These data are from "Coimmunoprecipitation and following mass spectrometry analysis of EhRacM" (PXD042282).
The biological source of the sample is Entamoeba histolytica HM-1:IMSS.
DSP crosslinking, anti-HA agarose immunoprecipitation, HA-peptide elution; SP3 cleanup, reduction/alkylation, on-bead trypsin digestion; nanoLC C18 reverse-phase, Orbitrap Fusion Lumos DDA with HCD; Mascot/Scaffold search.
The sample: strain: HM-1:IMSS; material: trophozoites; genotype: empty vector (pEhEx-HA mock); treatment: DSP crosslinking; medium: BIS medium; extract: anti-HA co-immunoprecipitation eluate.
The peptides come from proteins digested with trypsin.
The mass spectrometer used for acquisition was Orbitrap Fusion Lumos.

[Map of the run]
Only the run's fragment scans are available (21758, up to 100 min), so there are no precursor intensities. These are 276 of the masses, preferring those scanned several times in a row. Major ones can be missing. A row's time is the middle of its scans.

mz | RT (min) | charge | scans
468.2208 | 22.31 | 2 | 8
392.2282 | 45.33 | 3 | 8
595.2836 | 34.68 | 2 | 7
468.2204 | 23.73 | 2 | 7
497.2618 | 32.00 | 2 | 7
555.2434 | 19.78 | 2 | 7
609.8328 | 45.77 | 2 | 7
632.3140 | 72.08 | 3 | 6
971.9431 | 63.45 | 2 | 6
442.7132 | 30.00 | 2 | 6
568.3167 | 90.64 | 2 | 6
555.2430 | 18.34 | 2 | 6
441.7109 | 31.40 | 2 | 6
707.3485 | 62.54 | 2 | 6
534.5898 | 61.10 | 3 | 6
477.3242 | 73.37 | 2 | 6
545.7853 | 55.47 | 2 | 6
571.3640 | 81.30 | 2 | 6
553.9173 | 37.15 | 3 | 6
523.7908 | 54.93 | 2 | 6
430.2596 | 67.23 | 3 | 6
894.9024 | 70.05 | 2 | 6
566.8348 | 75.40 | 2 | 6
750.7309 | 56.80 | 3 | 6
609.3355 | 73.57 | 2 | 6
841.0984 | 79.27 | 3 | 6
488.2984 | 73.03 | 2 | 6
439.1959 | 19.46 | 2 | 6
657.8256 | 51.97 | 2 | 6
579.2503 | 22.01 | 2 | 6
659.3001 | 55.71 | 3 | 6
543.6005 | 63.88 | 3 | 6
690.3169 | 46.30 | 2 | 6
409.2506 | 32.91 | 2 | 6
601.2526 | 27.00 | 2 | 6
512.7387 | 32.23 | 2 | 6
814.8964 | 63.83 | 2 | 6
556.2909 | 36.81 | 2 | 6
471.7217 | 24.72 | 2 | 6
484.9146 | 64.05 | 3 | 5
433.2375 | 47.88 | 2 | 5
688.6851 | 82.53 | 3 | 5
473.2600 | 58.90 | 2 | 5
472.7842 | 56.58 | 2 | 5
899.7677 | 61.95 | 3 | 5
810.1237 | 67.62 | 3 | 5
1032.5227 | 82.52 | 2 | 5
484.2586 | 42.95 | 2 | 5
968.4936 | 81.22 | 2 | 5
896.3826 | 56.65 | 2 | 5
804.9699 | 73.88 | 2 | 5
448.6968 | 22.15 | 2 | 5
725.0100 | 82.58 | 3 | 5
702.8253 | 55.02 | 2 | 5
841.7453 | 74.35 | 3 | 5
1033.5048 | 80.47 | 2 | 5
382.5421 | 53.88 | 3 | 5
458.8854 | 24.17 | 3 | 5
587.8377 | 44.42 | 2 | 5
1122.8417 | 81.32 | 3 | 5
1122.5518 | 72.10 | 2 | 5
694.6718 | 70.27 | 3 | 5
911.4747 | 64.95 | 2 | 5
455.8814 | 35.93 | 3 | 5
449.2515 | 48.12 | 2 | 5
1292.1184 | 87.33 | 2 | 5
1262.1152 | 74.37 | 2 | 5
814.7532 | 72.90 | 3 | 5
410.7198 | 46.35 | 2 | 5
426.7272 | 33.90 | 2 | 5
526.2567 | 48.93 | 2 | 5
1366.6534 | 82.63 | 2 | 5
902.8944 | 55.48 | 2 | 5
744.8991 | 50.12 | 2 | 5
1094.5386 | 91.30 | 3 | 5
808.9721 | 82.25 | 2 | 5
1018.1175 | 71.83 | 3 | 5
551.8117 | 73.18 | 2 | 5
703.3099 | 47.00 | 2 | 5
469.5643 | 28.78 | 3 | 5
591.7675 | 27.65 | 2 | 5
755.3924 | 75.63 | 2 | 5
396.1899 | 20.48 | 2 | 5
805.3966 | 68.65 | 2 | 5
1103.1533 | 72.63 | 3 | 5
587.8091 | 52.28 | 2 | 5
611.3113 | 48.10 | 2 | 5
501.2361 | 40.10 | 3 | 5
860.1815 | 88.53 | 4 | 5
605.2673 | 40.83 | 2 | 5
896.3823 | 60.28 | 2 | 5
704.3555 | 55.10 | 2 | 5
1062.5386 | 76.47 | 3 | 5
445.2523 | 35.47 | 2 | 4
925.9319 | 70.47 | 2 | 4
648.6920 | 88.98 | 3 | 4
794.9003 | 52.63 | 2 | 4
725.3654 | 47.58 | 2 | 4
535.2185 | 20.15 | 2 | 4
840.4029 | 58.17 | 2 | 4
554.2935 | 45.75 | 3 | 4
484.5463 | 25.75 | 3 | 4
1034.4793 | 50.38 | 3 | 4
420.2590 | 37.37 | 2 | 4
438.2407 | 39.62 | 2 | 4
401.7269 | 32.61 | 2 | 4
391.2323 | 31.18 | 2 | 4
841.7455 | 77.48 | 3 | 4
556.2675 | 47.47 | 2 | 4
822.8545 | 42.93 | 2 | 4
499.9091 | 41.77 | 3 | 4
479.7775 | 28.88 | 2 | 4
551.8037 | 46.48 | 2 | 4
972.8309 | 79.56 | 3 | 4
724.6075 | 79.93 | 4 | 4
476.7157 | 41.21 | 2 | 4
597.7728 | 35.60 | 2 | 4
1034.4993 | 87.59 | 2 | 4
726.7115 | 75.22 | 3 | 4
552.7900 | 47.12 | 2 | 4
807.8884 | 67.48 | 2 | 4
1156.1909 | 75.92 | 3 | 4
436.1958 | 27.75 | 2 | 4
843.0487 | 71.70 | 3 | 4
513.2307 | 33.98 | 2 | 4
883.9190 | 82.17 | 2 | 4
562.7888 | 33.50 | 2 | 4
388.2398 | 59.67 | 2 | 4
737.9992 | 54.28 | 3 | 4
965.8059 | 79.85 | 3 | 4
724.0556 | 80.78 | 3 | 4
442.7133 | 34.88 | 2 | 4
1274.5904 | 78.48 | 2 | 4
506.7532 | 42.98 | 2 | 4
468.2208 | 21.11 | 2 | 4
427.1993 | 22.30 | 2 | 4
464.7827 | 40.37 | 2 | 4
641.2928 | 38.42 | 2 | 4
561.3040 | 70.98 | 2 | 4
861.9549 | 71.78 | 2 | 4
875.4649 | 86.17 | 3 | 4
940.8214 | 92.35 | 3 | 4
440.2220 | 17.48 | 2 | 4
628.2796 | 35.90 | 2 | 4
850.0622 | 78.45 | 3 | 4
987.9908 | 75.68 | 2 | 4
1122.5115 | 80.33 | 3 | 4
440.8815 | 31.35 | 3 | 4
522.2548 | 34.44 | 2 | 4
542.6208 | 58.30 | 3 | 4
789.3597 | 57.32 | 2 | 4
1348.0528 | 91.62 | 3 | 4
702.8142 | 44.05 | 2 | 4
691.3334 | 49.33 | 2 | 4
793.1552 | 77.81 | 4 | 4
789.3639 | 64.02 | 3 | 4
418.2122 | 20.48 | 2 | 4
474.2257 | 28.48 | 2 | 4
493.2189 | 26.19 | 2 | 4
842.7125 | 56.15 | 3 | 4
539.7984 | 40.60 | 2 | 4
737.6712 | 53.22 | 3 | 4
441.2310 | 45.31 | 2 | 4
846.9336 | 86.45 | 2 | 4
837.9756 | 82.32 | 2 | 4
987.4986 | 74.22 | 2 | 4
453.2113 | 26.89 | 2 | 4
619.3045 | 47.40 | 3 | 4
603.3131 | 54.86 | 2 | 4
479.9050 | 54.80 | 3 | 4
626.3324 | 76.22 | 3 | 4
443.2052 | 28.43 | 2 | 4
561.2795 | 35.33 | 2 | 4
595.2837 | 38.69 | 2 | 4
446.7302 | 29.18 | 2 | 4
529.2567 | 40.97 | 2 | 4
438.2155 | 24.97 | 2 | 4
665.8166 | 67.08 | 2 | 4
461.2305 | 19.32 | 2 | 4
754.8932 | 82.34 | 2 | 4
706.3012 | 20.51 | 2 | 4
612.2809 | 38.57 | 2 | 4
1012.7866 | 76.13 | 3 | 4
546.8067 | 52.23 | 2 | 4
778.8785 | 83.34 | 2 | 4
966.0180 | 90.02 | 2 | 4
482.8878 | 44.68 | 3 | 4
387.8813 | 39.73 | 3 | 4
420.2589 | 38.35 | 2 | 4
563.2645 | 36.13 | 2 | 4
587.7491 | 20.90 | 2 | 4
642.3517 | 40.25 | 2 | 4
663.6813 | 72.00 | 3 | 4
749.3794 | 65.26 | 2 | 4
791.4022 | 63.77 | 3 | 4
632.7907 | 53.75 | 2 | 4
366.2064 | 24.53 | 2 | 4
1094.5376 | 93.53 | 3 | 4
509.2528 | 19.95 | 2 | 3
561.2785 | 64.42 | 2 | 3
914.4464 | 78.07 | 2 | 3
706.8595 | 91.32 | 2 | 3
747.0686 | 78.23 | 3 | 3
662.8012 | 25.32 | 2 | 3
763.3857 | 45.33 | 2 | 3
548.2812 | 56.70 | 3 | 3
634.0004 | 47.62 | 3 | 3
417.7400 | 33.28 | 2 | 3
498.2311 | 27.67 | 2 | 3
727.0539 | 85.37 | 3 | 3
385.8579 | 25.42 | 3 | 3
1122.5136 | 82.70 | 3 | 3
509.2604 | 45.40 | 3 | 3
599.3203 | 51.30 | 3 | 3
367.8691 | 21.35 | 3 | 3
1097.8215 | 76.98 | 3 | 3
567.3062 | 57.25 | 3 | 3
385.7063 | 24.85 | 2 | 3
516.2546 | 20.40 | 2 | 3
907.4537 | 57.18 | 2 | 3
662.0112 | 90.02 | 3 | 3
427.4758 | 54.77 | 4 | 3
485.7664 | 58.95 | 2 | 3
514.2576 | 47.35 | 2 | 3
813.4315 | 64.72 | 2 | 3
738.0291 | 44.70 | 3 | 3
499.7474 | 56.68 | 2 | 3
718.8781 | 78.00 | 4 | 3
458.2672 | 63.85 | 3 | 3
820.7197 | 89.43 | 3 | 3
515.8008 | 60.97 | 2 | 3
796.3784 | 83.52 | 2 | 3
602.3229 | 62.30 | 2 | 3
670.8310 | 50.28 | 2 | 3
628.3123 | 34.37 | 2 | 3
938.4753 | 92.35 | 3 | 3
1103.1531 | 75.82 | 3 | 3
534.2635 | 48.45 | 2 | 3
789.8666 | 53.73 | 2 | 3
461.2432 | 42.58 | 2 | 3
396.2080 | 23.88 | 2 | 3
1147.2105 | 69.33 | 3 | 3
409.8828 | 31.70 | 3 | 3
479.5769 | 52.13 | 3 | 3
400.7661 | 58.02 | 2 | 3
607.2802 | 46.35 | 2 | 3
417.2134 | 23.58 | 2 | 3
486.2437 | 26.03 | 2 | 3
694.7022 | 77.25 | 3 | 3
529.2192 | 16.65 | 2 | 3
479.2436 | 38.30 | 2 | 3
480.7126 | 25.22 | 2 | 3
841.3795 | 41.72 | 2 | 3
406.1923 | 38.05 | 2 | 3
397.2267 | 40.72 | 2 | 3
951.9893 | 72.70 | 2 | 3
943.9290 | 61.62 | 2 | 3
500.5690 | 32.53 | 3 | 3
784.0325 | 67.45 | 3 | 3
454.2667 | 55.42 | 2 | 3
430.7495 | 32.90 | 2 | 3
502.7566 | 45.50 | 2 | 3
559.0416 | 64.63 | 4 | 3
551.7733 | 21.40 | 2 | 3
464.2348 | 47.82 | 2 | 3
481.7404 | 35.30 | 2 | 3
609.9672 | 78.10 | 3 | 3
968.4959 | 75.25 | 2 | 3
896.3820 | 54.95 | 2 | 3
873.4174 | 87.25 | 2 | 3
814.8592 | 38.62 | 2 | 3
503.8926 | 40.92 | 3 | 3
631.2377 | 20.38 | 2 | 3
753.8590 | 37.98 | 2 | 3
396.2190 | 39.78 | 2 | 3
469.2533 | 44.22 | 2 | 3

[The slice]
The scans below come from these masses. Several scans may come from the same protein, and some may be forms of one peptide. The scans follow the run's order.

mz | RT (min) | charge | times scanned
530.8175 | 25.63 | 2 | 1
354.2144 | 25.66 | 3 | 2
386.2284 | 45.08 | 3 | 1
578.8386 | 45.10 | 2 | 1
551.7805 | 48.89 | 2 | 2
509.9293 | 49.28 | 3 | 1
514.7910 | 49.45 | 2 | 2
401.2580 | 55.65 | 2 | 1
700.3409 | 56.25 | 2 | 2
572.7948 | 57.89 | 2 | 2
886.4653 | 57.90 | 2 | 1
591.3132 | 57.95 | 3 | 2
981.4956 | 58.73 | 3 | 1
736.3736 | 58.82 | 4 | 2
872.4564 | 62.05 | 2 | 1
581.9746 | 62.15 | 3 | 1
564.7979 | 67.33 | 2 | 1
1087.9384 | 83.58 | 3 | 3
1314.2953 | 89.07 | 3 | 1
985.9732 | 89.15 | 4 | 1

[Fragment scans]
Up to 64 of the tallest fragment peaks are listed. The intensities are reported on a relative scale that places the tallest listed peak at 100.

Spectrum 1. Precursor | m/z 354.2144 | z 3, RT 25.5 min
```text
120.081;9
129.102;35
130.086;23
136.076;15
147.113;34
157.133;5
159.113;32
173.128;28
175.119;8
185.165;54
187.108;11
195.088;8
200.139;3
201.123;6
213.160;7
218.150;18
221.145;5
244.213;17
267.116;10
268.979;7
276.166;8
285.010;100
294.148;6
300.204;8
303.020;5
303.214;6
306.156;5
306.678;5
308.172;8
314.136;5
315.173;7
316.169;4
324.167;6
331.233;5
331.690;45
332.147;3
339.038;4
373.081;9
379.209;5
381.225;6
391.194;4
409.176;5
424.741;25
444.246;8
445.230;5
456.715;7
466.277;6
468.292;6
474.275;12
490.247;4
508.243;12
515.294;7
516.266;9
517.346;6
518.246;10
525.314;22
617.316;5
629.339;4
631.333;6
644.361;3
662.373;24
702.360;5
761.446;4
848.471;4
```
What each peak is:
y(1)-H2O: 129.102
y(1)-NH3: 130.086
y(1): 147.113
a(2): 185.165
y(2)-H2O: 200.139
y(2)-NH3: 201.123
b(2): 213.160
y(2): 218.150
internal SVH-H2O: 306.156
internal GHL: 308.172
internal SVH: 324.167
y(3): 331.233
y(6)(2+): 331.690
internal HGH: 332.147
internal GHLA: 379.209
y(7)(2+): 381.225
y(8)(2+): 424.741
internal HGHL: 445.230
y(4): 468.292
y(9)(2+): 474.275
y(5): 525.314
y(6): 662.373
y(7): 761.446
y(8): 848.471
Putative IDs:
* LVSVHGHLAK	confident, 99%

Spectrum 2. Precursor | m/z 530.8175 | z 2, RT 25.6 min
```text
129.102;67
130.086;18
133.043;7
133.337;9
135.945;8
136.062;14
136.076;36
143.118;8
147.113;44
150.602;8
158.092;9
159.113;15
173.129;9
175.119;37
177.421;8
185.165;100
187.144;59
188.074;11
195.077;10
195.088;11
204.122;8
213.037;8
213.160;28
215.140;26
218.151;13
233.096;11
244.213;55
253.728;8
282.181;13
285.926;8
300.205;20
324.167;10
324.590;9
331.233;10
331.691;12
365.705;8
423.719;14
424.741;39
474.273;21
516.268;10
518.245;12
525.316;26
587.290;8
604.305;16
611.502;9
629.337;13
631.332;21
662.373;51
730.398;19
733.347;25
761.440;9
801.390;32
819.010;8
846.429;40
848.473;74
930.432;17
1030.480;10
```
Same neutral mass as scan 1, at another charge and at about the same time. Recurring here: scan 1's y(3), y(5), y(6), y(6)(2+), y(7), y(8), y(8)(2+) and y(9)(2+).
What each peak is:
y(1)-H2O: 129.102
y(1)-NH3: 130.086
y(1): 147.113
a(2): 185.165
b(2): 213.160
y(2): 218.151
b(3)-H2O: 282.181
internal SVH: 324.167
y(3): 331.233
y(6)(2+): 331.691
b(7)(2+): 365.705
y(8)(2+): 424.741
y(9)(2+): 474.273
y(5): 525.316
y(6): 662.373
b(7): 730.398
y(7): 761.440
y(8): 848.473
Putative IDs:
* LVSVHGHLAK	confident, 99%

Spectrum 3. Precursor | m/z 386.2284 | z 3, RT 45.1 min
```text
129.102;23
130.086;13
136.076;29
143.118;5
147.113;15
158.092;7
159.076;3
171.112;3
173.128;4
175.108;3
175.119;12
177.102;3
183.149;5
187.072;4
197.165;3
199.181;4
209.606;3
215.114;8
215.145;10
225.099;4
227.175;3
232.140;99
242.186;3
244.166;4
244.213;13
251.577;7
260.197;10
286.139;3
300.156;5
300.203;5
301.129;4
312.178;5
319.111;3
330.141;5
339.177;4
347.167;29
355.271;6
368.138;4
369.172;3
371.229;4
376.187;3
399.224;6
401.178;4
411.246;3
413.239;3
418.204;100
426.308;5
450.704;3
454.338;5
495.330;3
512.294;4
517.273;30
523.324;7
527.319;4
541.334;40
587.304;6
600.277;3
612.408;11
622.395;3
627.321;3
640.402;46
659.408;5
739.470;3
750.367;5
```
What each peak is:
internal VA-CO: 143.118
y(1)-NH3: 158.092
internal AD-CO: 159.076
internal VA: 171.112
y(1): 175.119
internal AD: 187.072
internal LI-CO: 199.181
y(4)(2+): 209.606
y(2)-NH3: 215.114
internal LI: 227.175
y(2): 232.140
b(2): 242.186
internal ADV: 286.139
internal IAD: 300.156
y(3)-NH3: 330.141
y(3): 347.167
b(3): 355.271
internal IADV: 399.224
y(4)-NH3: 401.178
internal LIAD: 413.239
y(4): 418.204
b(4): 426.308
y(5): 517.273
b(5)-H2O: 523.324
b(5): 541.334
a(6): 612.408
b(6)-H2O: 622.395
b(6): 640.402
b(7): 739.470
Putative IDs:
* KLIADVVADGR	confident, 99%

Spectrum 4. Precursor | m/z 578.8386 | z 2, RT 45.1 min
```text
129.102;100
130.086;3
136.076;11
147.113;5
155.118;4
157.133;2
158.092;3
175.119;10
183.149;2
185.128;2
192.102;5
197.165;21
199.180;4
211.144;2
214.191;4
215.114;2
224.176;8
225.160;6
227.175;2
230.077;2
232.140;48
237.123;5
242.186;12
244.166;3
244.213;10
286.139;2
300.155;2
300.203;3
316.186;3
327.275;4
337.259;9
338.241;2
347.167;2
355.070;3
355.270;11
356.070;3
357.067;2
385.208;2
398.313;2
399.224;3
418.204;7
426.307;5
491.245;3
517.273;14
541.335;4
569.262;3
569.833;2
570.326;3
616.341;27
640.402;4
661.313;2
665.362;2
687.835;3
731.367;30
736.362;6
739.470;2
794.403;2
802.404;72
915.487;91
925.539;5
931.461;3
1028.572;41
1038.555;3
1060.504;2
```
The same neutral mass as scan 3, in a different charge state and at about the same time. Shared peaks include that scan's b(5), b(6), b(7), y(1), y(2), y(3), y(4) and y(5).
What each peak is:
internal IA-CO: 157.133
y(1)-NH3: 158.092
y(1): 175.119
internal IA: 185.128
internal LI-CO: 199.180
a(2): 214.191
y(2)-NH3: 215.114
b(2)-H2O: 224.176
b(2)-NH3: 225.160
internal LI: 227.175
y(2): 232.140
b(2): 242.186
internal ADV: 286.139
internal IAD: 300.155
a(3): 327.275
b(3)-H2O: 337.259
b(3)-NH3: 338.241
y(3): 347.167
b(3): 355.270
internal ADVV: 385.208
a(4): 398.313
internal IADV: 399.224
y(4): 418.204
b(4): 426.307
y(5): 517.273
b(5): 541.335
precursor-H2O(2+): 569.833
precursor-NH3(2+): 570.326
y(6): 616.341
b(6): 640.402
y(7): 731.367
b(7): 739.470
y(8): 802.404
y(9): 915.487
b(9): 925.539
y(10): 1028.572
Putative IDs:
* KLIADVVADGR	confident, 99%

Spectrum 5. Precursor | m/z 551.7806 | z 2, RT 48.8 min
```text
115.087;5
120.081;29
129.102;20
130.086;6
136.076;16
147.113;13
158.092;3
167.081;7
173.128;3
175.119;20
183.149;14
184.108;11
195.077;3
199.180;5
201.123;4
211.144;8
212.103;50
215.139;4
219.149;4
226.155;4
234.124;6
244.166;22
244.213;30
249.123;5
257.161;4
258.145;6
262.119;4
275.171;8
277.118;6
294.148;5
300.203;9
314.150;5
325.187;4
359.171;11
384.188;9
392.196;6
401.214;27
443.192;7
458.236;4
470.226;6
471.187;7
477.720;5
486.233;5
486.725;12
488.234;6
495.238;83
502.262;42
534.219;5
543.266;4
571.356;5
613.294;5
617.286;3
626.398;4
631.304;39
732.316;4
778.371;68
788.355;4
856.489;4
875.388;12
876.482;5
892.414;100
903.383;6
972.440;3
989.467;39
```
What each peak is:
immonium F: 120.081
y(1)-NH3: 158.092
y(1): 175.119
a(2): 183.149
internal PN-CO: 184.108
b(2): 211.144
internal PN: 212.103
internal NF-CO: 234.124
internal FE-CO: 249.123
internal NF: 262.119
internal FE: 277.118
b(3): 325.187
internal PNF: 359.171
y(3)-NH3: 384.188
y(3): 401.214
y(8)-H2O(2+): 486.233
y(8)-NH3(2+): 486.725
y(8)(2+): 495.238
y(4): 502.262
precursor-NH3(2+): 543.266
y(5)-H2O: 613.294
y(5): 631.304
y(6): 778.371
y(7)-NH3: 875.388
y(7): 892.414
y(8)-NH3: 972.440
y(8): 989.467
Putative IDs:
* IPNFETPER	confident, 99%

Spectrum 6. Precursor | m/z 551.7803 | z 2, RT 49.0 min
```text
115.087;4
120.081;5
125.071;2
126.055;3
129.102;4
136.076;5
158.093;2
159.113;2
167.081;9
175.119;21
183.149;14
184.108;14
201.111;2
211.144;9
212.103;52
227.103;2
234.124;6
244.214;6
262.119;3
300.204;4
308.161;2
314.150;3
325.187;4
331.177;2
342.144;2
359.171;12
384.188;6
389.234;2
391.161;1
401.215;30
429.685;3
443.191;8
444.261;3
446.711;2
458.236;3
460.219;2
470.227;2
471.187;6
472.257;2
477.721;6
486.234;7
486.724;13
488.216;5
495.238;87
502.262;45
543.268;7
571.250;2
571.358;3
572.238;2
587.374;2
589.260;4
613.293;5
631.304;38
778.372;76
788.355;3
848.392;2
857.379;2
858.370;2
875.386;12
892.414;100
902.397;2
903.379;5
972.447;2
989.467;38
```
Same precursor as scan 5 and at about the same time. The peaks in common include scan 5's y(1), y(3), y(4), y(5), y(6), y(7), y(8) and y(8)(2+).
What each peak is:
immonium F: 120.081
y(1)-NH3: 158.093
y(1): 175.119
a(2): 183.149
internal PN-CO: 184.108
b(2): 211.144
internal PN: 212.103
internal PE: 227.103
internal NF-CO: 234.124
internal NF: 262.119
b(3)-NH3: 308.161
b(3): 325.187
internal PNF: 359.171
y(3)-NH3: 384.188
internal NFE: 391.161
y(3): 401.215
a(4): 444.261
y(7)(2+): 446.711
b(4): 472.257
y(8)-H2O(2+): 486.234
y(8)-NH3(2+): 486.724
internal PNFE: 488.216
y(8)(2+): 495.238
y(4): 502.262
precursor-NH3(2+): 543.268
internal PNFET: 589.260
y(5)-H2O: 613.293
y(5): 631.304
y(6): 778.372
y(7)-NH3: 875.386
y(7): 892.414
y(8)-NH3: 972.447
y(8): 989.467
Putative IDs:
* IPNFETPER	confident, 99%

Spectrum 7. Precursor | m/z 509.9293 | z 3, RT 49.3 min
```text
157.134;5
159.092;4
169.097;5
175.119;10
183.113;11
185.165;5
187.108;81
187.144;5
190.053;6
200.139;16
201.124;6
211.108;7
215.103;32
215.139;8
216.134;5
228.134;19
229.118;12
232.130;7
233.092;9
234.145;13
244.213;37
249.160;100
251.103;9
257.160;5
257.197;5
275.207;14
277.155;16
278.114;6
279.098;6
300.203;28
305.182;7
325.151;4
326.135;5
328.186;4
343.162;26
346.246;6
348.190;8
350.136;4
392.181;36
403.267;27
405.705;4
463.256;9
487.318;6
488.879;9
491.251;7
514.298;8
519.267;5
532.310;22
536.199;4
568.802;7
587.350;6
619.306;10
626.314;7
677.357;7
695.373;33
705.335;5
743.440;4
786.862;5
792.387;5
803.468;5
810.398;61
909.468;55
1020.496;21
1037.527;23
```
What each peak is:
internal DV-CO: 187.108
internal AK: 200.139
internal LD-CO: 201.124
internal DV: 215.103
internal VQ: 228.134
internal LD: 229.118
a(2): 249.160
internal DY-CO: 251.103
internal GAK: 257.160
y(2)-H2O: 257.197
y(2): 275.207
b(2): 277.155
internal DY: 279.098
internal LDV: 328.186
internal DVQ: 343.162
y(3): 346.246
y(6)(2+): 348.190
internal YEG: 350.136
b(3): 392.181
y(4): 403.267
y(7)(2+): 405.705
a(4): 463.256
b(4): 491.251
y(5)-H2O: 514.298
y(9)(2+): 519.267
y(5): 532.310
y(10)(2+): 568.802
b(5): 619.306
y(11)(2+): 626.314
y(6)-H2O: 677.357
y(6): 695.373
y(7)-H2O: 792.387
y(7): 810.398
y(8): 909.468
y(9)-NH3: 1020.496
y(9): 1037.527
Putative IDs:
* YLDVQVDYEGAKK	confident, 99%

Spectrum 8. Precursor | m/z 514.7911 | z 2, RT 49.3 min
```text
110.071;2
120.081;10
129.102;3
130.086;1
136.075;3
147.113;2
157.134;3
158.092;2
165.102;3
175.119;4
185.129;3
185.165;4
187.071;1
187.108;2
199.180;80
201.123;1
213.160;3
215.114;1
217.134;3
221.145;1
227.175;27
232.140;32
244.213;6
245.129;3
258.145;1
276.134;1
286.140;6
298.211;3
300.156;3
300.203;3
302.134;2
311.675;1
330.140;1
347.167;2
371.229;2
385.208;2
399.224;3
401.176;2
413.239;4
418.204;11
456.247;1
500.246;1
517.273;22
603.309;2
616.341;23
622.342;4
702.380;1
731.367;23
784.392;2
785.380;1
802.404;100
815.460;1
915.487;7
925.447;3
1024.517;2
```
Relative to scan 4, this peptide measures about 128.10 Da lighter. Shared peaks include scan 4's y(2), y(3), y(4), y(5), y(6), y(7), y(8) and y(9). Moved by the same mass: that scan's b(3) to 227.175 (b(2) here), b(4) to 298.211 (b(3) here), b(5) to 413.239 (b(4) here).
What each peak is:
internal IA-CO: 157.134
y(1)-NH3: 158.092
y(1): 175.119
internal IA: 185.129
internal AD: 187.071
a(2): 199.180
y(2)-NH3: 215.114
b(2): 227.175
y(2): 232.140
internal ADV: 286.140
b(3): 298.211
internal IAD: 300.156
y(3)-NH3: 330.140
y(3): 347.167
internal ADVV: 385.208
internal IADV: 399.224
y(4)-NH3: 401.176
b(4): 413.239
y(4): 418.204
y(5)-NH3: 500.246
y(5): 517.273
y(6): 616.341
y(7): 731.367
y(8)-H2O: 784.392
y(8)-NH3: 785.380
y(8): 802.404
y(9): 915.487
Putative IDs:
* LIADVVADGR	confident, 99%

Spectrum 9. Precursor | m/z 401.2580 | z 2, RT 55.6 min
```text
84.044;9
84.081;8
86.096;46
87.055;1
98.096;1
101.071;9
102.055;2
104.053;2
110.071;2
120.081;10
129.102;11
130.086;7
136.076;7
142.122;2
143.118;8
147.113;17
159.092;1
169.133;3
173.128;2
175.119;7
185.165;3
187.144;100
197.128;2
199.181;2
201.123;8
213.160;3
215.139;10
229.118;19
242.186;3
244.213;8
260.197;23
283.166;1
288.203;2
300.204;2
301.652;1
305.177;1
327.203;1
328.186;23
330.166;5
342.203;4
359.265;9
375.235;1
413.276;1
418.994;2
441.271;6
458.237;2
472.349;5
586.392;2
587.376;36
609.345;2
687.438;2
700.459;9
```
What each peak is:
immonium K-NH3: 84.081
immonium L/I: 86.096
y(1)-H2O: 129.102
y(1)-NH3: 130.086
y(1): 147.113
internal IV-CO: 185.165
a(2): 187.144
b(2)-H2O: 197.128
internal LD-CO: 201.123
internal IV: 213.160
b(2): 215.139
internal LD: 229.118
y(2)-H2O: 242.186
y(2): 260.197
internal DIV: 328.186
b(3): 330.166
internal LDI: 342.203
y(3): 359.265
internal LDIV: 441.271
y(4): 472.349
y(5): 587.376
y(6): 700.459
Putative IDs:
* TLDIVIK	confident, 99%

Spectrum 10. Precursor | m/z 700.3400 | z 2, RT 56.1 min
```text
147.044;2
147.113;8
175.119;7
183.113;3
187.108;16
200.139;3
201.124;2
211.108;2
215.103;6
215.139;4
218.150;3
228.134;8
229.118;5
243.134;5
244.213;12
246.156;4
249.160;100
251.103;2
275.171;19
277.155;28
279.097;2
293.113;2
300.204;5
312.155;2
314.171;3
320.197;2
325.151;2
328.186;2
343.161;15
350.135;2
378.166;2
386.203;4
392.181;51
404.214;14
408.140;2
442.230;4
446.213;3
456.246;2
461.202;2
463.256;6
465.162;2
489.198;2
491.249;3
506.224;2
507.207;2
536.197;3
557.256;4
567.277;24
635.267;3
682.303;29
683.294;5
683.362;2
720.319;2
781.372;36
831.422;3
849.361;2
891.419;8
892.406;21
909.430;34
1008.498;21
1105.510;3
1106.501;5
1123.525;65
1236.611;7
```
Relative to scan 7, this peptide measures about 128.10 Da lighter. Shared peaks include that scan's b(2), b(3) and b(4). Shifted by that mass: scan 7's y(2) to 147.113 (y(1) here), y(3) to 218.150 (y(2) here), y(4) to 275.171 (y(3) here), y(5) to 404.214 (y(4) here), y(6) to 567.277 (y(5) here).
What each peak is:
y(1): 147.113
internal DV-CO: 187.108
y(2)-H2O: 200.139
y(2)-NH3: 201.124
internal DV: 215.103
y(2): 218.150
internal VQ: 228.134
internal LD: 229.118
a(2): 249.160
internal DY-CO: 251.103
y(3): 275.171
b(2): 277.155
internal DY: 279.097
internal YE: 293.113
internal LDV: 328.186
internal DVQ: 343.161
internal YEG: 350.135
internal VDY: 378.166
y(4)-H2O: 386.203
b(3): 392.181
y(4): 404.214
internal DYE: 408.140
internal DVQV: 442.230
y(8)-H2O(2+): 446.213
internal LDVQ: 456.246
a(4): 463.256
internal DYEG: 465.162
b(4): 491.249
internal QVDY: 506.224
internal VDYE: 507.207
y(5): 567.277
y(6): 682.303
y(7): 781.372
y(8)-H2O: 891.419
y(8)-NH3: 892.406
y(8): 909.430
y(9): 1008.498
y(10)-H2O: 1105.510
y(10)-NH3: 1106.501
y(10): 1123.525
y(11): 1236.611
Putative IDs:
* YLDVQVDYEGAK	confident, 99%

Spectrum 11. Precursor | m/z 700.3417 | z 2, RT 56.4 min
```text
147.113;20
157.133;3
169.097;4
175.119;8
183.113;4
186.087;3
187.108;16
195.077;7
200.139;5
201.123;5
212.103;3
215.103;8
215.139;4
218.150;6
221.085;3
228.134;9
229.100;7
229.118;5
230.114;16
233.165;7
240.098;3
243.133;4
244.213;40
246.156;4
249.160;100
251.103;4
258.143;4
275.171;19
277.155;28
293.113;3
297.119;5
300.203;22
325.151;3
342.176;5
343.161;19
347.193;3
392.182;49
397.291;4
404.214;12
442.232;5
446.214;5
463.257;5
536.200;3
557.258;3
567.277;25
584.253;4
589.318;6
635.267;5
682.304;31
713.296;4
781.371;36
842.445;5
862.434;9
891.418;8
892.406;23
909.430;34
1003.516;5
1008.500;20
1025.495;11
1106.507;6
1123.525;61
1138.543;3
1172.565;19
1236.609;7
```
The same precursor as scan 10 and at about the same time. Recurring here: that scan's y(4), y(5), y(6), y(7), y(8), y(9), y(10) and y(11).
What each peak is:
y(1): 147.113
internal DV-CO: 187.108
y(2)-H2O: 200.139
y(2)-NH3: 201.123
internal DV: 215.103
y(2): 218.150
internal VQ: 228.134
internal LD: 229.118
a(2): 249.160
y(3)-NH3: 258.143
y(3): 275.171
b(2): 277.155
internal YE: 293.113
internal DVQ: 343.161
b(3): 392.182
y(4): 404.214
internal DVQV: 442.232
y(8)-H2O(2+): 446.214
y(5): 567.277
y(6): 682.304
y(7): 781.371
y(8)-H2O: 891.418
y(8)-NH3: 892.406
y(8): 909.430
y(9): 1008.500
y(10)-NH3: 1106.507
y(10): 1123.525
y(11): 1236.609
Putative IDs:
* YLDVQVDYEGAK	confident, 99%

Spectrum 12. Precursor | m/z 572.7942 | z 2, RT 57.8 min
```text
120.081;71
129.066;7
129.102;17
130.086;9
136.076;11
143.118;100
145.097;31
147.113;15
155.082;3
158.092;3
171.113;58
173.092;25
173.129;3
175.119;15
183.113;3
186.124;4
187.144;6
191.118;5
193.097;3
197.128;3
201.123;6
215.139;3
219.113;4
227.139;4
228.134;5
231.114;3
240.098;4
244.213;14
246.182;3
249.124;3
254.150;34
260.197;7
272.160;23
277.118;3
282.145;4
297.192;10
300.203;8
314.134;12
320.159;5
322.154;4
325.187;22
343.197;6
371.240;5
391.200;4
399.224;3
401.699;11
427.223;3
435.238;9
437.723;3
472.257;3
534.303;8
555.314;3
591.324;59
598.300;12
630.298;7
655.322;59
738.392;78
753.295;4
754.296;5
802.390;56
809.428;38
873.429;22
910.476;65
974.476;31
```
What each peak is:
immonium F: 120.081
immonium Y: 136.076
a(2): 143.118
internal TA-CO: 145.097
internal TA-H2O: 155.082
y(1)-NH3: 158.092
b(2): 171.113
internal TA: 173.092
internal VT-CO: 173.129
y(1): 175.119
internal VT-H2O: 183.113
internal AF-CO: 191.118
internal VT: 201.123
internal AF: 219.113
b(3)-H2O: 254.150
b(3): 272.160
internal TAF: 320.159
y(2): 322.154
b(4)-H2O: 325.187
b(4): 343.197
y(3)-CH4SO: 371.240
y(6)(2+): 401.699
y(3): 435.238
b(5)-H2O: 472.257
y(4)-CH4SO: 534.303
y(5)-CH4SO: 591.324
y(4): 598.300
y(5): 655.322
y(6)-CH4SO: 738.392
y(6): 802.390
y(7)-CH4SO: 809.428
y(7): 873.429
y(8)-CH4SO: 910.476
y(8): 974.476
Putative IDs:
* AVTAFGYIM[Oxidation]R	confident, 99%

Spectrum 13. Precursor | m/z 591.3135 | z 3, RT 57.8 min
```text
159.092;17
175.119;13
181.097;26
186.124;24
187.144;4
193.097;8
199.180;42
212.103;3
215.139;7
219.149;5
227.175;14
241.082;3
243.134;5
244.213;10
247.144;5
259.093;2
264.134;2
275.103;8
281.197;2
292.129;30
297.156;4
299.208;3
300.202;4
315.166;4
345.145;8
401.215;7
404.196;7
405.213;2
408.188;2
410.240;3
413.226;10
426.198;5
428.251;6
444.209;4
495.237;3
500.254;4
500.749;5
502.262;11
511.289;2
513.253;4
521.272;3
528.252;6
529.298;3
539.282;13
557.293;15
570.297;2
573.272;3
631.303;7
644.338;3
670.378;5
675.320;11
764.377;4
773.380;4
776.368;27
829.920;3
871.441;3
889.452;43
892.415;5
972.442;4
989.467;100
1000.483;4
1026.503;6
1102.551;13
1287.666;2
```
Relative to scan 5, the neutral mass is about 669.37 Da heavier. The peaks in common include scan 5's y(1), y(3), y(4), y(5), y(7), y(8) and y(8)(2+).
What each peak is:
y(1): 175.119
a(2): 199.180
b(2): 227.175
internal EGK-H2O: 297.156
internal GKI: 299.208
internal EGK: 315.166
y(3): 401.215
internal EGKI: 428.251
internal EEGK: 444.209
y(8)(2+): 495.237
y(4): 502.262
y(5): 631.303
y(11)(2+): 644.338
b(6): 670.378
y(13)-H2O(2+): 764.377
y(13)(2+): 773.380
y(14)(2+): 829.920
y(7): 892.415
y(8)-NH3: 972.442
y(8): 989.467
y(9): 1102.551
y(11): 1287.666
Putative IDs:
* ILEEGKIPNFETPER	confident, 99%

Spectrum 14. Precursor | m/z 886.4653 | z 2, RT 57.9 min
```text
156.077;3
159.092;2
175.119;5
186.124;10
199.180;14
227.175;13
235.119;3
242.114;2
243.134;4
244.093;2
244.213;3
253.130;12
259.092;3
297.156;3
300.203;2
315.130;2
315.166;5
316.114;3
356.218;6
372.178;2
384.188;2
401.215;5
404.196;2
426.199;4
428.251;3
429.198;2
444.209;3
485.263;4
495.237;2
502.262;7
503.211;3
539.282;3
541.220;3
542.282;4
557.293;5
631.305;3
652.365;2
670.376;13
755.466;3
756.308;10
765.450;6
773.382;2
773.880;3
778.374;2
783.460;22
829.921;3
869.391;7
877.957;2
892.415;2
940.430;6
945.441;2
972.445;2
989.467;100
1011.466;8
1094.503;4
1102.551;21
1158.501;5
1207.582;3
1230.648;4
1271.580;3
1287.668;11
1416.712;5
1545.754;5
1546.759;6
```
Same neutral mass as scan 13, in a different charge state and at about the same time. Shared peaks include that scan's y(5), y(7), y(8), y(8)(2+), y(9), y(11), y(13)(2+) and y(14)(2+).
What each peak is:
y(1): 175.119
internal GK: 186.124
a(2): 199.180
b(2): 227.175
internal LE: 243.134
internal EE: 259.092
internal EGK-H2O: 297.156
internal EGK: 315.166
internal EEG: 316.114
b(3): 356.218
internal LEE: 372.178
y(3)-NH3: 384.188
y(3): 401.215
internal EGKI: 428.251
internal LEEG: 429.198
internal EEGK: 444.209
b(4): 485.263
y(8)(2+): 495.237
y(4): 502.262
b(5): 542.282
y(5): 631.305
b(6)-H2O: 652.365
b(6): 670.376
a(7): 755.466
b(7)-H2O: 765.450
y(13)(2+): 773.382
y(13)(2+) isotope: 773.880
y(6): 778.374
b(7): 783.460
y(14)(2+): 829.921
precursor-NH3(2+): 877.957
y(7): 892.415
y(8)-NH3: 972.445
y(8): 989.467
y(9): 1102.551
y(10): 1230.648
y(11): 1287.668
y(12): 1416.712
y(13): 1545.754
y(13) isotope: 1546.759
Putative IDs:
* ILEEGKIPNFETPER	confident, 99%

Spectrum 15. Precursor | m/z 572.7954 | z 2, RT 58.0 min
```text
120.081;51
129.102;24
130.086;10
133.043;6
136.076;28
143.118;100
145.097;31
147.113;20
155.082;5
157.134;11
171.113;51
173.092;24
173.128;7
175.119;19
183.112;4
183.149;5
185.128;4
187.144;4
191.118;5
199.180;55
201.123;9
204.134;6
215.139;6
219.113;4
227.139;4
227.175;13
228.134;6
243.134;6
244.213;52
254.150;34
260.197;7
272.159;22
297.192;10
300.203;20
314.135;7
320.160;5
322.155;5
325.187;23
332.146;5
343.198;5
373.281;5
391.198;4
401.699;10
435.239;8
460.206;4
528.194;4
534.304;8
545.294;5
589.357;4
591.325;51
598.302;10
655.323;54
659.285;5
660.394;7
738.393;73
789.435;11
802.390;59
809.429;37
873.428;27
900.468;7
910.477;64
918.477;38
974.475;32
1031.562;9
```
Same precursor as scan 12 and at about the same time. Recurring here: scan 12's y(2), y(3), y(4), y(5), y(6), y(6)(2+), y(7) and y(8).
What each peak is:
immonium F: 120.081
immonium Y: 136.076
a(2): 143.118
internal TA-CO: 145.097
internal TA-H2O: 155.082
b(2): 171.113
internal TA: 173.092
internal VT-CO: 173.128
y(1): 175.119
internal VT-H2O: 183.112
internal AF-CO: 191.118
internal VT: 201.123
internal AF: 219.113
b(3)-H2O: 254.150
b(3): 272.159
internal TAF: 320.160
y(2): 322.155
b(4)-H2O: 325.187
b(4): 343.198
y(6)(2+): 401.699
y(3): 435.239
y(4)-CH4SO: 534.304
y(5)-CH4SO: 591.325
y(4): 598.302
y(5): 655.323
y(6)-CH4SO: 738.393
y(6): 802.390
y(7)-CH4SO: 809.429
y(7): 873.428
y(8)-CH4SO: 910.477
y(8): 974.475
Putative IDs:
* AVTAFGYIM[Oxidation]R	confident, 99%

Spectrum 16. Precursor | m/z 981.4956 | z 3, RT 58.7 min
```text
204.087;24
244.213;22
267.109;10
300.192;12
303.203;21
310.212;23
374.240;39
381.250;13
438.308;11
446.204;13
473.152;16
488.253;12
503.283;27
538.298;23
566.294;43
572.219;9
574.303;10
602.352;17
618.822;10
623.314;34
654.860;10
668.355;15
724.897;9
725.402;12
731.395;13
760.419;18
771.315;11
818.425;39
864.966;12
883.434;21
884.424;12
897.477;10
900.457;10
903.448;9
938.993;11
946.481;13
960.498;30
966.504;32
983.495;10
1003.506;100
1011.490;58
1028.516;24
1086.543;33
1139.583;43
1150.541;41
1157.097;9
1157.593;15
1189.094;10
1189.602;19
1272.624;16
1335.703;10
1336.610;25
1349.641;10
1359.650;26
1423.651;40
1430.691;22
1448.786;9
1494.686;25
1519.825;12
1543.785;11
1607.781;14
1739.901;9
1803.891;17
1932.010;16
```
What each peak is:
internal EH: 267.109
b(3): 300.192
y(3): 303.203
internal PVL: 310.212
y(4): 374.240
internal PVLA: 381.250
internal KPVL: 438.308
internal GPYQ: 446.204
y(5): 503.283
a(5): 538.298
b(5): 566.294
y(6): 602.352
b(11)(2+): 618.822
b(6): 623.314
b(12)(2+): 668.355
b(13)(2+): 724.897
b(13)(2+) isotope: 725.402
y(7): 731.395
b(14)(2+): 760.419
y(8): 818.425
b(8): 883.434
y(9): 946.481
y(18)(2+): 966.504
a(9): 983.495
y(10): 1003.506
b(9): 1011.490
y(11)-CH4SO: 1086.543
b(10): 1139.583
y(11): 1150.541
y(22)-CH4SO(2+): 1157.097
y(22)-CH4SO(2+) isotope: 1157.593
y(22)(2+): 1189.094
y(22)(2+) isotope: 1189.602
y(12)-CH4SO: 1272.624
b(12): 1335.703
y(12): 1336.610
y(13)-CH4SO: 1359.650
y(13): 1423.651
y(14)-CH4SO: 1430.691
b(13): 1448.786
y(14): 1494.686
b(14): 1519.825
y(15): 1607.781
y(17)-CH4SO: 1739.901
y(17): 1803.891
y(18): 1932.010
Putative IDs:
* SLVEHGPYQKPVLASWM[Oxidation]GQSEVEAGVK	confident, 99%

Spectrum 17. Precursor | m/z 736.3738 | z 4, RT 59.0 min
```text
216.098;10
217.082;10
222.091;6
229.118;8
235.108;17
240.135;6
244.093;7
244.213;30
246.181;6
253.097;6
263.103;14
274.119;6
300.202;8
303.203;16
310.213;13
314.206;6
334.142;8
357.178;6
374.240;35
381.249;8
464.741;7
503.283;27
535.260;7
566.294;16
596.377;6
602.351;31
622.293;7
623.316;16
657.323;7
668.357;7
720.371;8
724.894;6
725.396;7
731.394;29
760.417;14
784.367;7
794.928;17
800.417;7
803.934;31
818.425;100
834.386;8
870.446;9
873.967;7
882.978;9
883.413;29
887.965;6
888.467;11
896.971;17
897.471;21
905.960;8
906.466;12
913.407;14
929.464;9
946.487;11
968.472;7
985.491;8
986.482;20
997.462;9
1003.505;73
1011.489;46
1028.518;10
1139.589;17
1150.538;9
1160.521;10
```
The same neutral mass as scan 16, at another charge and at about the same time. The peaks in common include that scan's y(4), y(5), y(6), y(7), y(8), y(9), y(10) and y(11).
What each peak is:
internal QS: 216.098
internal SE: 217.082
internal VE: 229.118
y(2): 246.181
internal SW: 274.119
y(3): 303.203
internal PVL: 310.213
internal VEAG: 357.178
y(4): 374.240
internal PVLA: 381.249
y(9)-H2O(2+): 464.741
y(5): 503.283
b(5): 566.294
y(6): 602.351
b(6): 623.316
b(12)(2+): 668.357
b(7): 720.371
b(13)(2+): 724.894
b(13)(2+) isotope: 725.396
y(7): 731.394
b(14)(2+): 760.417
b(15)-H2O(2+): 794.928
y(8)-H2O: 800.417
b(15)(2+): 803.934
y(8): 818.425
b(16)-H2O(2+): 887.965
b(16)-NH3(2+): 888.467
b(16)(2+): 896.971
b(16)(2+) isotope: 897.471
y(9)-NH3: 929.464
y(9): 946.487
y(10)-H2O: 985.491
y(10)-NH3: 986.482
y(10): 1003.505
b(9): 1011.489
b(10): 1139.589
y(11): 1150.538
Putative IDs:
* SLVEHGPYQKPVLASWM[Oxidation]GQSEVEAGVK	confident, 99%

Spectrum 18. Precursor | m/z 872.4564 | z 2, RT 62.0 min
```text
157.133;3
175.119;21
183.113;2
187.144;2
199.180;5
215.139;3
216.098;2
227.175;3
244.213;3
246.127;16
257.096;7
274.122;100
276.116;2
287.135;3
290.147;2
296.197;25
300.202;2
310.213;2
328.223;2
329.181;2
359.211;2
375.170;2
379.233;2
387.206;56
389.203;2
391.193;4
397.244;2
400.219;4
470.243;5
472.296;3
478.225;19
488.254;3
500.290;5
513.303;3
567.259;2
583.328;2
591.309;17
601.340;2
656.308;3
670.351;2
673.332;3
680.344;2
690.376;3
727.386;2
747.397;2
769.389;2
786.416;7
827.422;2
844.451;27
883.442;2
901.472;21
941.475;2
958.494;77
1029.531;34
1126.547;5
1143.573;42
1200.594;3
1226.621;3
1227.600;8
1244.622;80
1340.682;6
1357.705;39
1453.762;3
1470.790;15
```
What each peak is:
y(1): 175.119
internal IT-CO: 187.144
internal II-CO: 199.180
internal IT: 215.139
internal TN: 216.098
internal II: 227.175
a(2): 246.127
b(2): 274.122
internal TNA: 287.135
y(2): 290.147
internal IIT-H2O: 310.213
internal IIT: 328.223
internal ITN: 329.181
a(3): 359.211
b(3): 387.206
y(3): 391.193
internal ITNA: 400.219
a(4): 472.296
y(4): 478.225
internal C[Carbamidomethyl]IIT: 488.254
b(4): 500.290
b(5)-H2O: 583.328
y(5): 591.309
b(5): 601.340
y(14)-H2O(2+): 670.351
y(6): 690.376
y(15)-NH3(2+): 727.386
y(7): 747.397
b(7)-NH3: 769.389
b(7): 786.416
y(8)-NH3: 827.422
y(8): 844.451
b(9)-NH3: 883.442
y(9): 901.472
y(10)-NH3: 941.475
y(10): 958.494
y(11): 1029.531
y(12)-NH3: 1126.547
y(12): 1143.573
y(13)-H2O: 1226.621
y(13)-NH3: 1227.600
y(13): 1244.622
y(14)-NH3: 1340.682
y(14): 1357.705
y(15)-NH3: 1453.762
y(15): 1470.790
Putative IDs:
* LC[Carbamidomethyl]IITNAGGPGVISTDR	confident, 99%

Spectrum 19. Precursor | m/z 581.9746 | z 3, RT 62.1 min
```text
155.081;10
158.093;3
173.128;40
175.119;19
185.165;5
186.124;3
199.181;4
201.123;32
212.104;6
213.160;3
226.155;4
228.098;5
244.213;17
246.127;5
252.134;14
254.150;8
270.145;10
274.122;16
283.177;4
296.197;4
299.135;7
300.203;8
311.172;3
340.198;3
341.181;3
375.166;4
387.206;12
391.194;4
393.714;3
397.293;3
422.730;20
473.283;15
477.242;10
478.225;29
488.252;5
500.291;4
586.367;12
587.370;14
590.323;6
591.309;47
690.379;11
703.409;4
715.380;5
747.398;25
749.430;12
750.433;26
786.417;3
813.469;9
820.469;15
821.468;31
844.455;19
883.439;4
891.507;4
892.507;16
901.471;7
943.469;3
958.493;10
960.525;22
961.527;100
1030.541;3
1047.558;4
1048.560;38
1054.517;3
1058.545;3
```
Same neutral mass as scan 18, at another charge and at about the same time. Recurring here: that scan's y(3), y(4), y(5), y(6), y(7), y(8), y(9) and y(10).
What each peak is:
y(1)-NH3: 158.093
y(1): 175.119
internal GGP: 212.104
a(2): 246.127
internal PGV: 254.150
b(2): 274.122
internal GPGV: 311.172
b(3): 387.206
y(3): 391.194
y(8)(2+): 422.730
y(4): 478.225
internal C[Carbamidomethyl]IIT: 488.252
b(4): 500.291
y(5): 591.309
y(6): 690.379
b(6): 715.380
y(7): 747.398
b(7): 786.417
y(8): 844.455
b(9)-NH3: 883.439
y(9): 901.471
y(10): 958.493
Putative IDs:
* LC[Carbamidomethyl]IITNAGGPGVISTDR	confident, 99%
Another precursor seems to contribute: LDKGSIDDVVLIGGSTR/3 at m/z 582.32, with y(5) 477.242, y(6) 590.323, y(7) 703.409, b(9) 943.469

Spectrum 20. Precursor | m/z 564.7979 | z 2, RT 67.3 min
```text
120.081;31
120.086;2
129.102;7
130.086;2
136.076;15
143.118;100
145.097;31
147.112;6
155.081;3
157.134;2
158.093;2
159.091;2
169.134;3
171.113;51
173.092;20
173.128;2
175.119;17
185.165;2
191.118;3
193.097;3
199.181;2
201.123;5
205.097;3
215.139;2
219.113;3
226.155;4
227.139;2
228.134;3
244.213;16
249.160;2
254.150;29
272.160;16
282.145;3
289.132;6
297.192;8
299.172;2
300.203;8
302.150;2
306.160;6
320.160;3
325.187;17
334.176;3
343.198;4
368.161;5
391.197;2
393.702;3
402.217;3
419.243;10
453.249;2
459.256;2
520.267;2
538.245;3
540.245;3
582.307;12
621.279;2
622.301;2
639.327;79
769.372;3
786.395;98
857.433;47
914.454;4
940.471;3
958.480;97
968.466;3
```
Against scan 12, this peptide measures about 15.99 Da lighter. Shared peaks include that scan's b(2), b(3), b(4) and y(1). Moved by the same mass: that scan's y(2) to 306.160, y(3) to 419.243, y(4) to 582.307, y(5) to 639.327, y(6) to 786.395.
What each peak is:
immonium F: 120.081
immonium Y: 136.076
a(2): 143.118
internal TA-CO: 145.097
internal TA-H2O: 155.081
y(1)-NH3: 158.093
b(2): 171.113
internal TA: 173.092
internal VT-CO: 173.128
y(1): 175.119
internal AF-CO: 191.118
internal VT: 201.123
internal FG: 205.097
internal AF: 219.113
b(3)-H2O: 254.150
b(3): 272.160
y(2)-NH3: 289.132
internal TAF-H2O: 302.150
y(2): 306.160
internal TAF: 320.160
b(4)-H2O: 325.187
internal GYI: 334.176
b(4): 343.198
internal FGY: 368.161
y(6)(2+): 393.702
y(3)-NH3: 402.217
y(3): 419.243
y(4): 582.307
y(5)-NH3: 622.301
y(5): 639.327
y(6)-NH3: 769.372
y(6): 786.395
y(7): 857.433
y(8)-H2O: 940.471
y(8): 958.480
Putative IDs:
* AVTAFGYIMR	confident, 99%

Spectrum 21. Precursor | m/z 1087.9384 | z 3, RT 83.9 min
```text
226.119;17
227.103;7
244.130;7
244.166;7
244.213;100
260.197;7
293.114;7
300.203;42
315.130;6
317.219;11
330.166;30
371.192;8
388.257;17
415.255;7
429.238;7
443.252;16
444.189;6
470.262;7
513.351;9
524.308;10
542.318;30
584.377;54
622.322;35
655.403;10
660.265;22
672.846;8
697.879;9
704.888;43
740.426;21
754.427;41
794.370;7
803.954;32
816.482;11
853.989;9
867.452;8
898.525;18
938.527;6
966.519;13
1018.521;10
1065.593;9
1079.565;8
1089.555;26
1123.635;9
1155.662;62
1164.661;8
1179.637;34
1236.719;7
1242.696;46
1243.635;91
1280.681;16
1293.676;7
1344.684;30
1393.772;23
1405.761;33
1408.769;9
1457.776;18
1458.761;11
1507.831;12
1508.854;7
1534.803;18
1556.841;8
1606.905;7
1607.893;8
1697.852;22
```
What each peak is:
internal PQ: 226.119
internal KD: 244.130
y(5)(2+): 244.166
y(3): 317.219
b(3): 330.166
internal DGVV: 371.192
y(4): 388.257
a(4): 415.255
b(4): 443.252
internal PQAM[Oxidation]: 444.189
b(5)-H2O: 524.308
b(5): 542.318
y(6): 584.377
y(12)(2+): 622.322
b(6): 655.403
internal PQAM[Oxidation]TD: 660.265
y(13)(2+): 672.846
b(13)(2+): 704.888
b(14)(2+): 754.427
b(15)(2+): 803.954
b(8): 898.525
y(10): 1018.521
b(10): 1123.635
y(12)-CH4SO: 1179.637
b(11): 1236.719
y(12): 1243.635
y(13)-CH4SO: 1280.681
y(13): 1344.684
y(14)-CH4SO: 1393.772
b(13): 1408.769
y(14): 1457.776
b(14): 1507.831
y(15): 1556.841
b(15): 1606.905
Putative IDs:
* TLDIVIKDPQIDGVVVVLTPQAM[Oxidation]TDPVAVAK	confident, 99%

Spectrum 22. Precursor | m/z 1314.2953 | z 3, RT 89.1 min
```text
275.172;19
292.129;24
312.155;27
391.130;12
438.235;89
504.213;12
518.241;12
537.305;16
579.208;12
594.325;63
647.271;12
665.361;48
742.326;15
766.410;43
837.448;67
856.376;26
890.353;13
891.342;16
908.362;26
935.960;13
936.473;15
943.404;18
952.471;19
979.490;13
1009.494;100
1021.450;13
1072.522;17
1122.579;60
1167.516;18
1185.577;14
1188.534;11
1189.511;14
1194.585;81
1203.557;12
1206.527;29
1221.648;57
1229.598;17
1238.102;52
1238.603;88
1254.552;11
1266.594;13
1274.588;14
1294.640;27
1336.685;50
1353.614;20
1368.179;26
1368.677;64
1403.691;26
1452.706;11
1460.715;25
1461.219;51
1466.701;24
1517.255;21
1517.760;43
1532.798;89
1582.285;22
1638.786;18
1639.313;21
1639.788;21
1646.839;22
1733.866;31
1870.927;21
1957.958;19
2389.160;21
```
What each peak is:
y(2): 275.172
internal YQ: 292.129
b(3)-H2O: 312.155
internal M[Oxidation]NE: 391.130
y(3): 438.235
internal M[Oxidation]NEL: 504.213
b(5): 518.241
y(4): 537.305
y(5): 594.325
b(6)-H2O: 647.271
y(6): 665.361
internal PFWSHS: 742.326
y(7): 766.410
y(8): 837.448
b(8)-H2O: 890.353
b(8)-NH3: 891.342
b(8): 908.362
y(18)(2+): 935.960
y(9): 952.471
y(19)(2+): 979.490
y(10): 1009.494
b(9): 1021.450
y(20)(2+): 1072.522
y(11): 1122.579
y(22)-H2O(2+): 1185.577
b(11)-H2O: 1188.534
b(11)-NH3: 1189.511
y(22)(2+): 1194.585
b(11): 1206.527
y(12): 1221.648
y(23)-NH3(2+): 1229.598
y(23)(2+): 1238.102
y(23)(2+) isotope: 1238.603
y(24)(2+): 1294.640
y(13): 1336.685
b(12): 1353.614
y(25)(2+): 1368.179
y(25)(2+) isotope: 1368.677
y(26)(2+): 1403.691
y(27)(2+): 1460.715
y(27)(2+) isotope: 1461.219
y(28)(2+): 1517.255
y(28)(2+) isotope: 1517.760
y(15): 1532.798
y(16): 1646.839
y(17): 1733.866
y(18): 1870.927
y(19): 1957.958
Putative IDs:
* LSESTM[Oxidation]NELNAFLSPFWSHSNPVDVLGDATAGVYQK	confident, 99%

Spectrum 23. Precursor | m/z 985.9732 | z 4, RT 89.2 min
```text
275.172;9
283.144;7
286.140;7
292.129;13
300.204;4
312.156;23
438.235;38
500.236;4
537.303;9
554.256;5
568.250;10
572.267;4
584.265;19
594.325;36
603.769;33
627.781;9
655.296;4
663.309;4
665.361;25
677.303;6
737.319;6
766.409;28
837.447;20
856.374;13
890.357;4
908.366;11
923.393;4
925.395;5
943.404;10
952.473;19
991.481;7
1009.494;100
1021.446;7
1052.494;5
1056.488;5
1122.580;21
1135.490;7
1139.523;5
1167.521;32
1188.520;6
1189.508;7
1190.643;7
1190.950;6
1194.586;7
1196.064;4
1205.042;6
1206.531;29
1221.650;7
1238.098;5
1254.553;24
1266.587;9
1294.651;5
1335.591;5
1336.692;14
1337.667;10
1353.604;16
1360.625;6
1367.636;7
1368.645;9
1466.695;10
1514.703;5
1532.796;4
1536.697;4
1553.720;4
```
Same neutral mass as scan 22, in a different charge state and at about the same time. Shared peaks include scan 22's y(9), y(10), y(11), y(12), y(15), y(22)(2+), y(23)(2+) and y(24)(2+).
What each peak is:
y(2): 275.172
internal LGD: 286.140
internal YQ: 292.129
b(3)-H2O: 312.156
y(3): 438.235
b(5)-H2O: 500.236
y(4): 537.303
y(5): 594.325
internal PFWSH: 655.296
y(6): 665.361
y(7): 766.409
y(8): 837.447
b(8)-H2O: 890.357
b(8): 908.366
y(9): 952.473
y(10)-H2O: 991.481
y(10): 1009.494
b(9): 1021.446
y(11): 1122.580
b(10): 1135.490
b(11)-H2O: 1188.520
b(11)-NH3: 1189.508
y(22)(2+): 1194.586
b(21)(2+): 1205.042
b(11): 1206.531
y(12): 1221.650
y(23)(2+): 1238.098
y(24)(2+): 1294.651
b(12)-H2O: 1335.591
b(12): 1353.604
b(24)(2+): 1360.625
b(13): 1466.695
y(15): 1532.796
b(14)-NH3: 1536.697
b(14): 1553.720
Putative IDs:
* LSESTM[Oxidation]NELNAFLSPFWSHSNPVDVLGDATAGVYQK	confident, 99%

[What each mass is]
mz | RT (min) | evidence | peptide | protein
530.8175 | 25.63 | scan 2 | LVSVHGHLAK | Acetyl-CoA synthetase, putative (C4LUV9)
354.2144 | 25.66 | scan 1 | LVSVHGHLAK | Acetyl-CoA synthetase, putative (C4LUV9)
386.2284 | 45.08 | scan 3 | KLIADVVADGR | Acetyl-CoA synthetase, putative (C4LUV9)
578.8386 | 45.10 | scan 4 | KLIADVVADGR | Acetyl-CoA synthetase, putative (C4LUV9)
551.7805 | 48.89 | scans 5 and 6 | IPNFETPER | Acetyl-CoA synthetase, putative (C4LUV9)
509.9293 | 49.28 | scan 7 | YLDVQVDYEGAKK | Acetyl-CoA synthetase, putative (C4LUV9)
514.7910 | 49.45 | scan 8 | LIADVVADGR | Acetyl-CoA synthetase, putative (C4LUV9)
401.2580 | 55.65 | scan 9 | TLDIVIK | Acetyl-CoA synthetase, putative (C4LUV9)
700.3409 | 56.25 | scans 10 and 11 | YLDVQVDYEGAK | Acetyl-CoA synthetase, putative (C4LUV9)
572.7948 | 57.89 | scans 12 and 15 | AVTAFGYIM[Oxidation]R | Acetyl-CoA synthetase, putative (C4LUV9)
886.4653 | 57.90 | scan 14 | ILEEGKIPNFETPER | Acetyl-CoA synthetase, putative (C4LUV9)
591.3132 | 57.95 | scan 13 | ILEEGKIPNFETPER | Acetyl-CoA synthetase, putative (C4LUV9)
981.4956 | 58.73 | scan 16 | SLVEHGPYQKPVLASWM[Oxidation]GQSEVEAGVK | Acetyl-CoA synthetase, putative (C4LUV9)
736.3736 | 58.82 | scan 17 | SLVEHGPYQKPVLASWM[Oxidation]GQSEVEAGVK | Acetyl-CoA synthetase, putative (C4LUV9)
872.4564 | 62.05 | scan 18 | LC[Carbamidomethyl]IITNAGGPGVISTDR | Acetyl-CoA synthetase, putative (C4LUV9)
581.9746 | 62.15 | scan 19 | LC[Carbamidomethyl]IITNAGGPGVISTDR | Acetyl-CoA synthetase, putative (C4LUV9)
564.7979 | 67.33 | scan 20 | AVTAFGYIMR | Acetyl-CoA synthetase, putative (C4LUV9)
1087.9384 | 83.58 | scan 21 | TLDIVIKDPQIDGVVVVLTPQAM[Oxidation]TDPVAVAK | Acetyl-CoA synthetase, putative (C4LUV9)
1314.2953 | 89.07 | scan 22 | LSESTM[Oxidation]NELNAFLSPFWSHSNPVDVLGDATAGVYQK | Acetyl-CoA synthetase, putative (C4LUV9)
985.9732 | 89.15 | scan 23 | LSESTM[Oxidation]NELNAFLSPFWSHSNPVDVLGDATAGVYQK | Acetyl-CoA synthetase, putative (C4LUV9)

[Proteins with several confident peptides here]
- Scans 1, 2, 3, 4, 5, 6, 7, 8, 9, 10, 11, 12, 13, 14, 15, 16, 17, 18, 19, 20, 21, 22 and 23: 13 peptides of Acetyl-CoA synthetase, putative (EHI_178960, C4LUV9). These scans cover residues 299-444 and 458-480 of its 713 residues.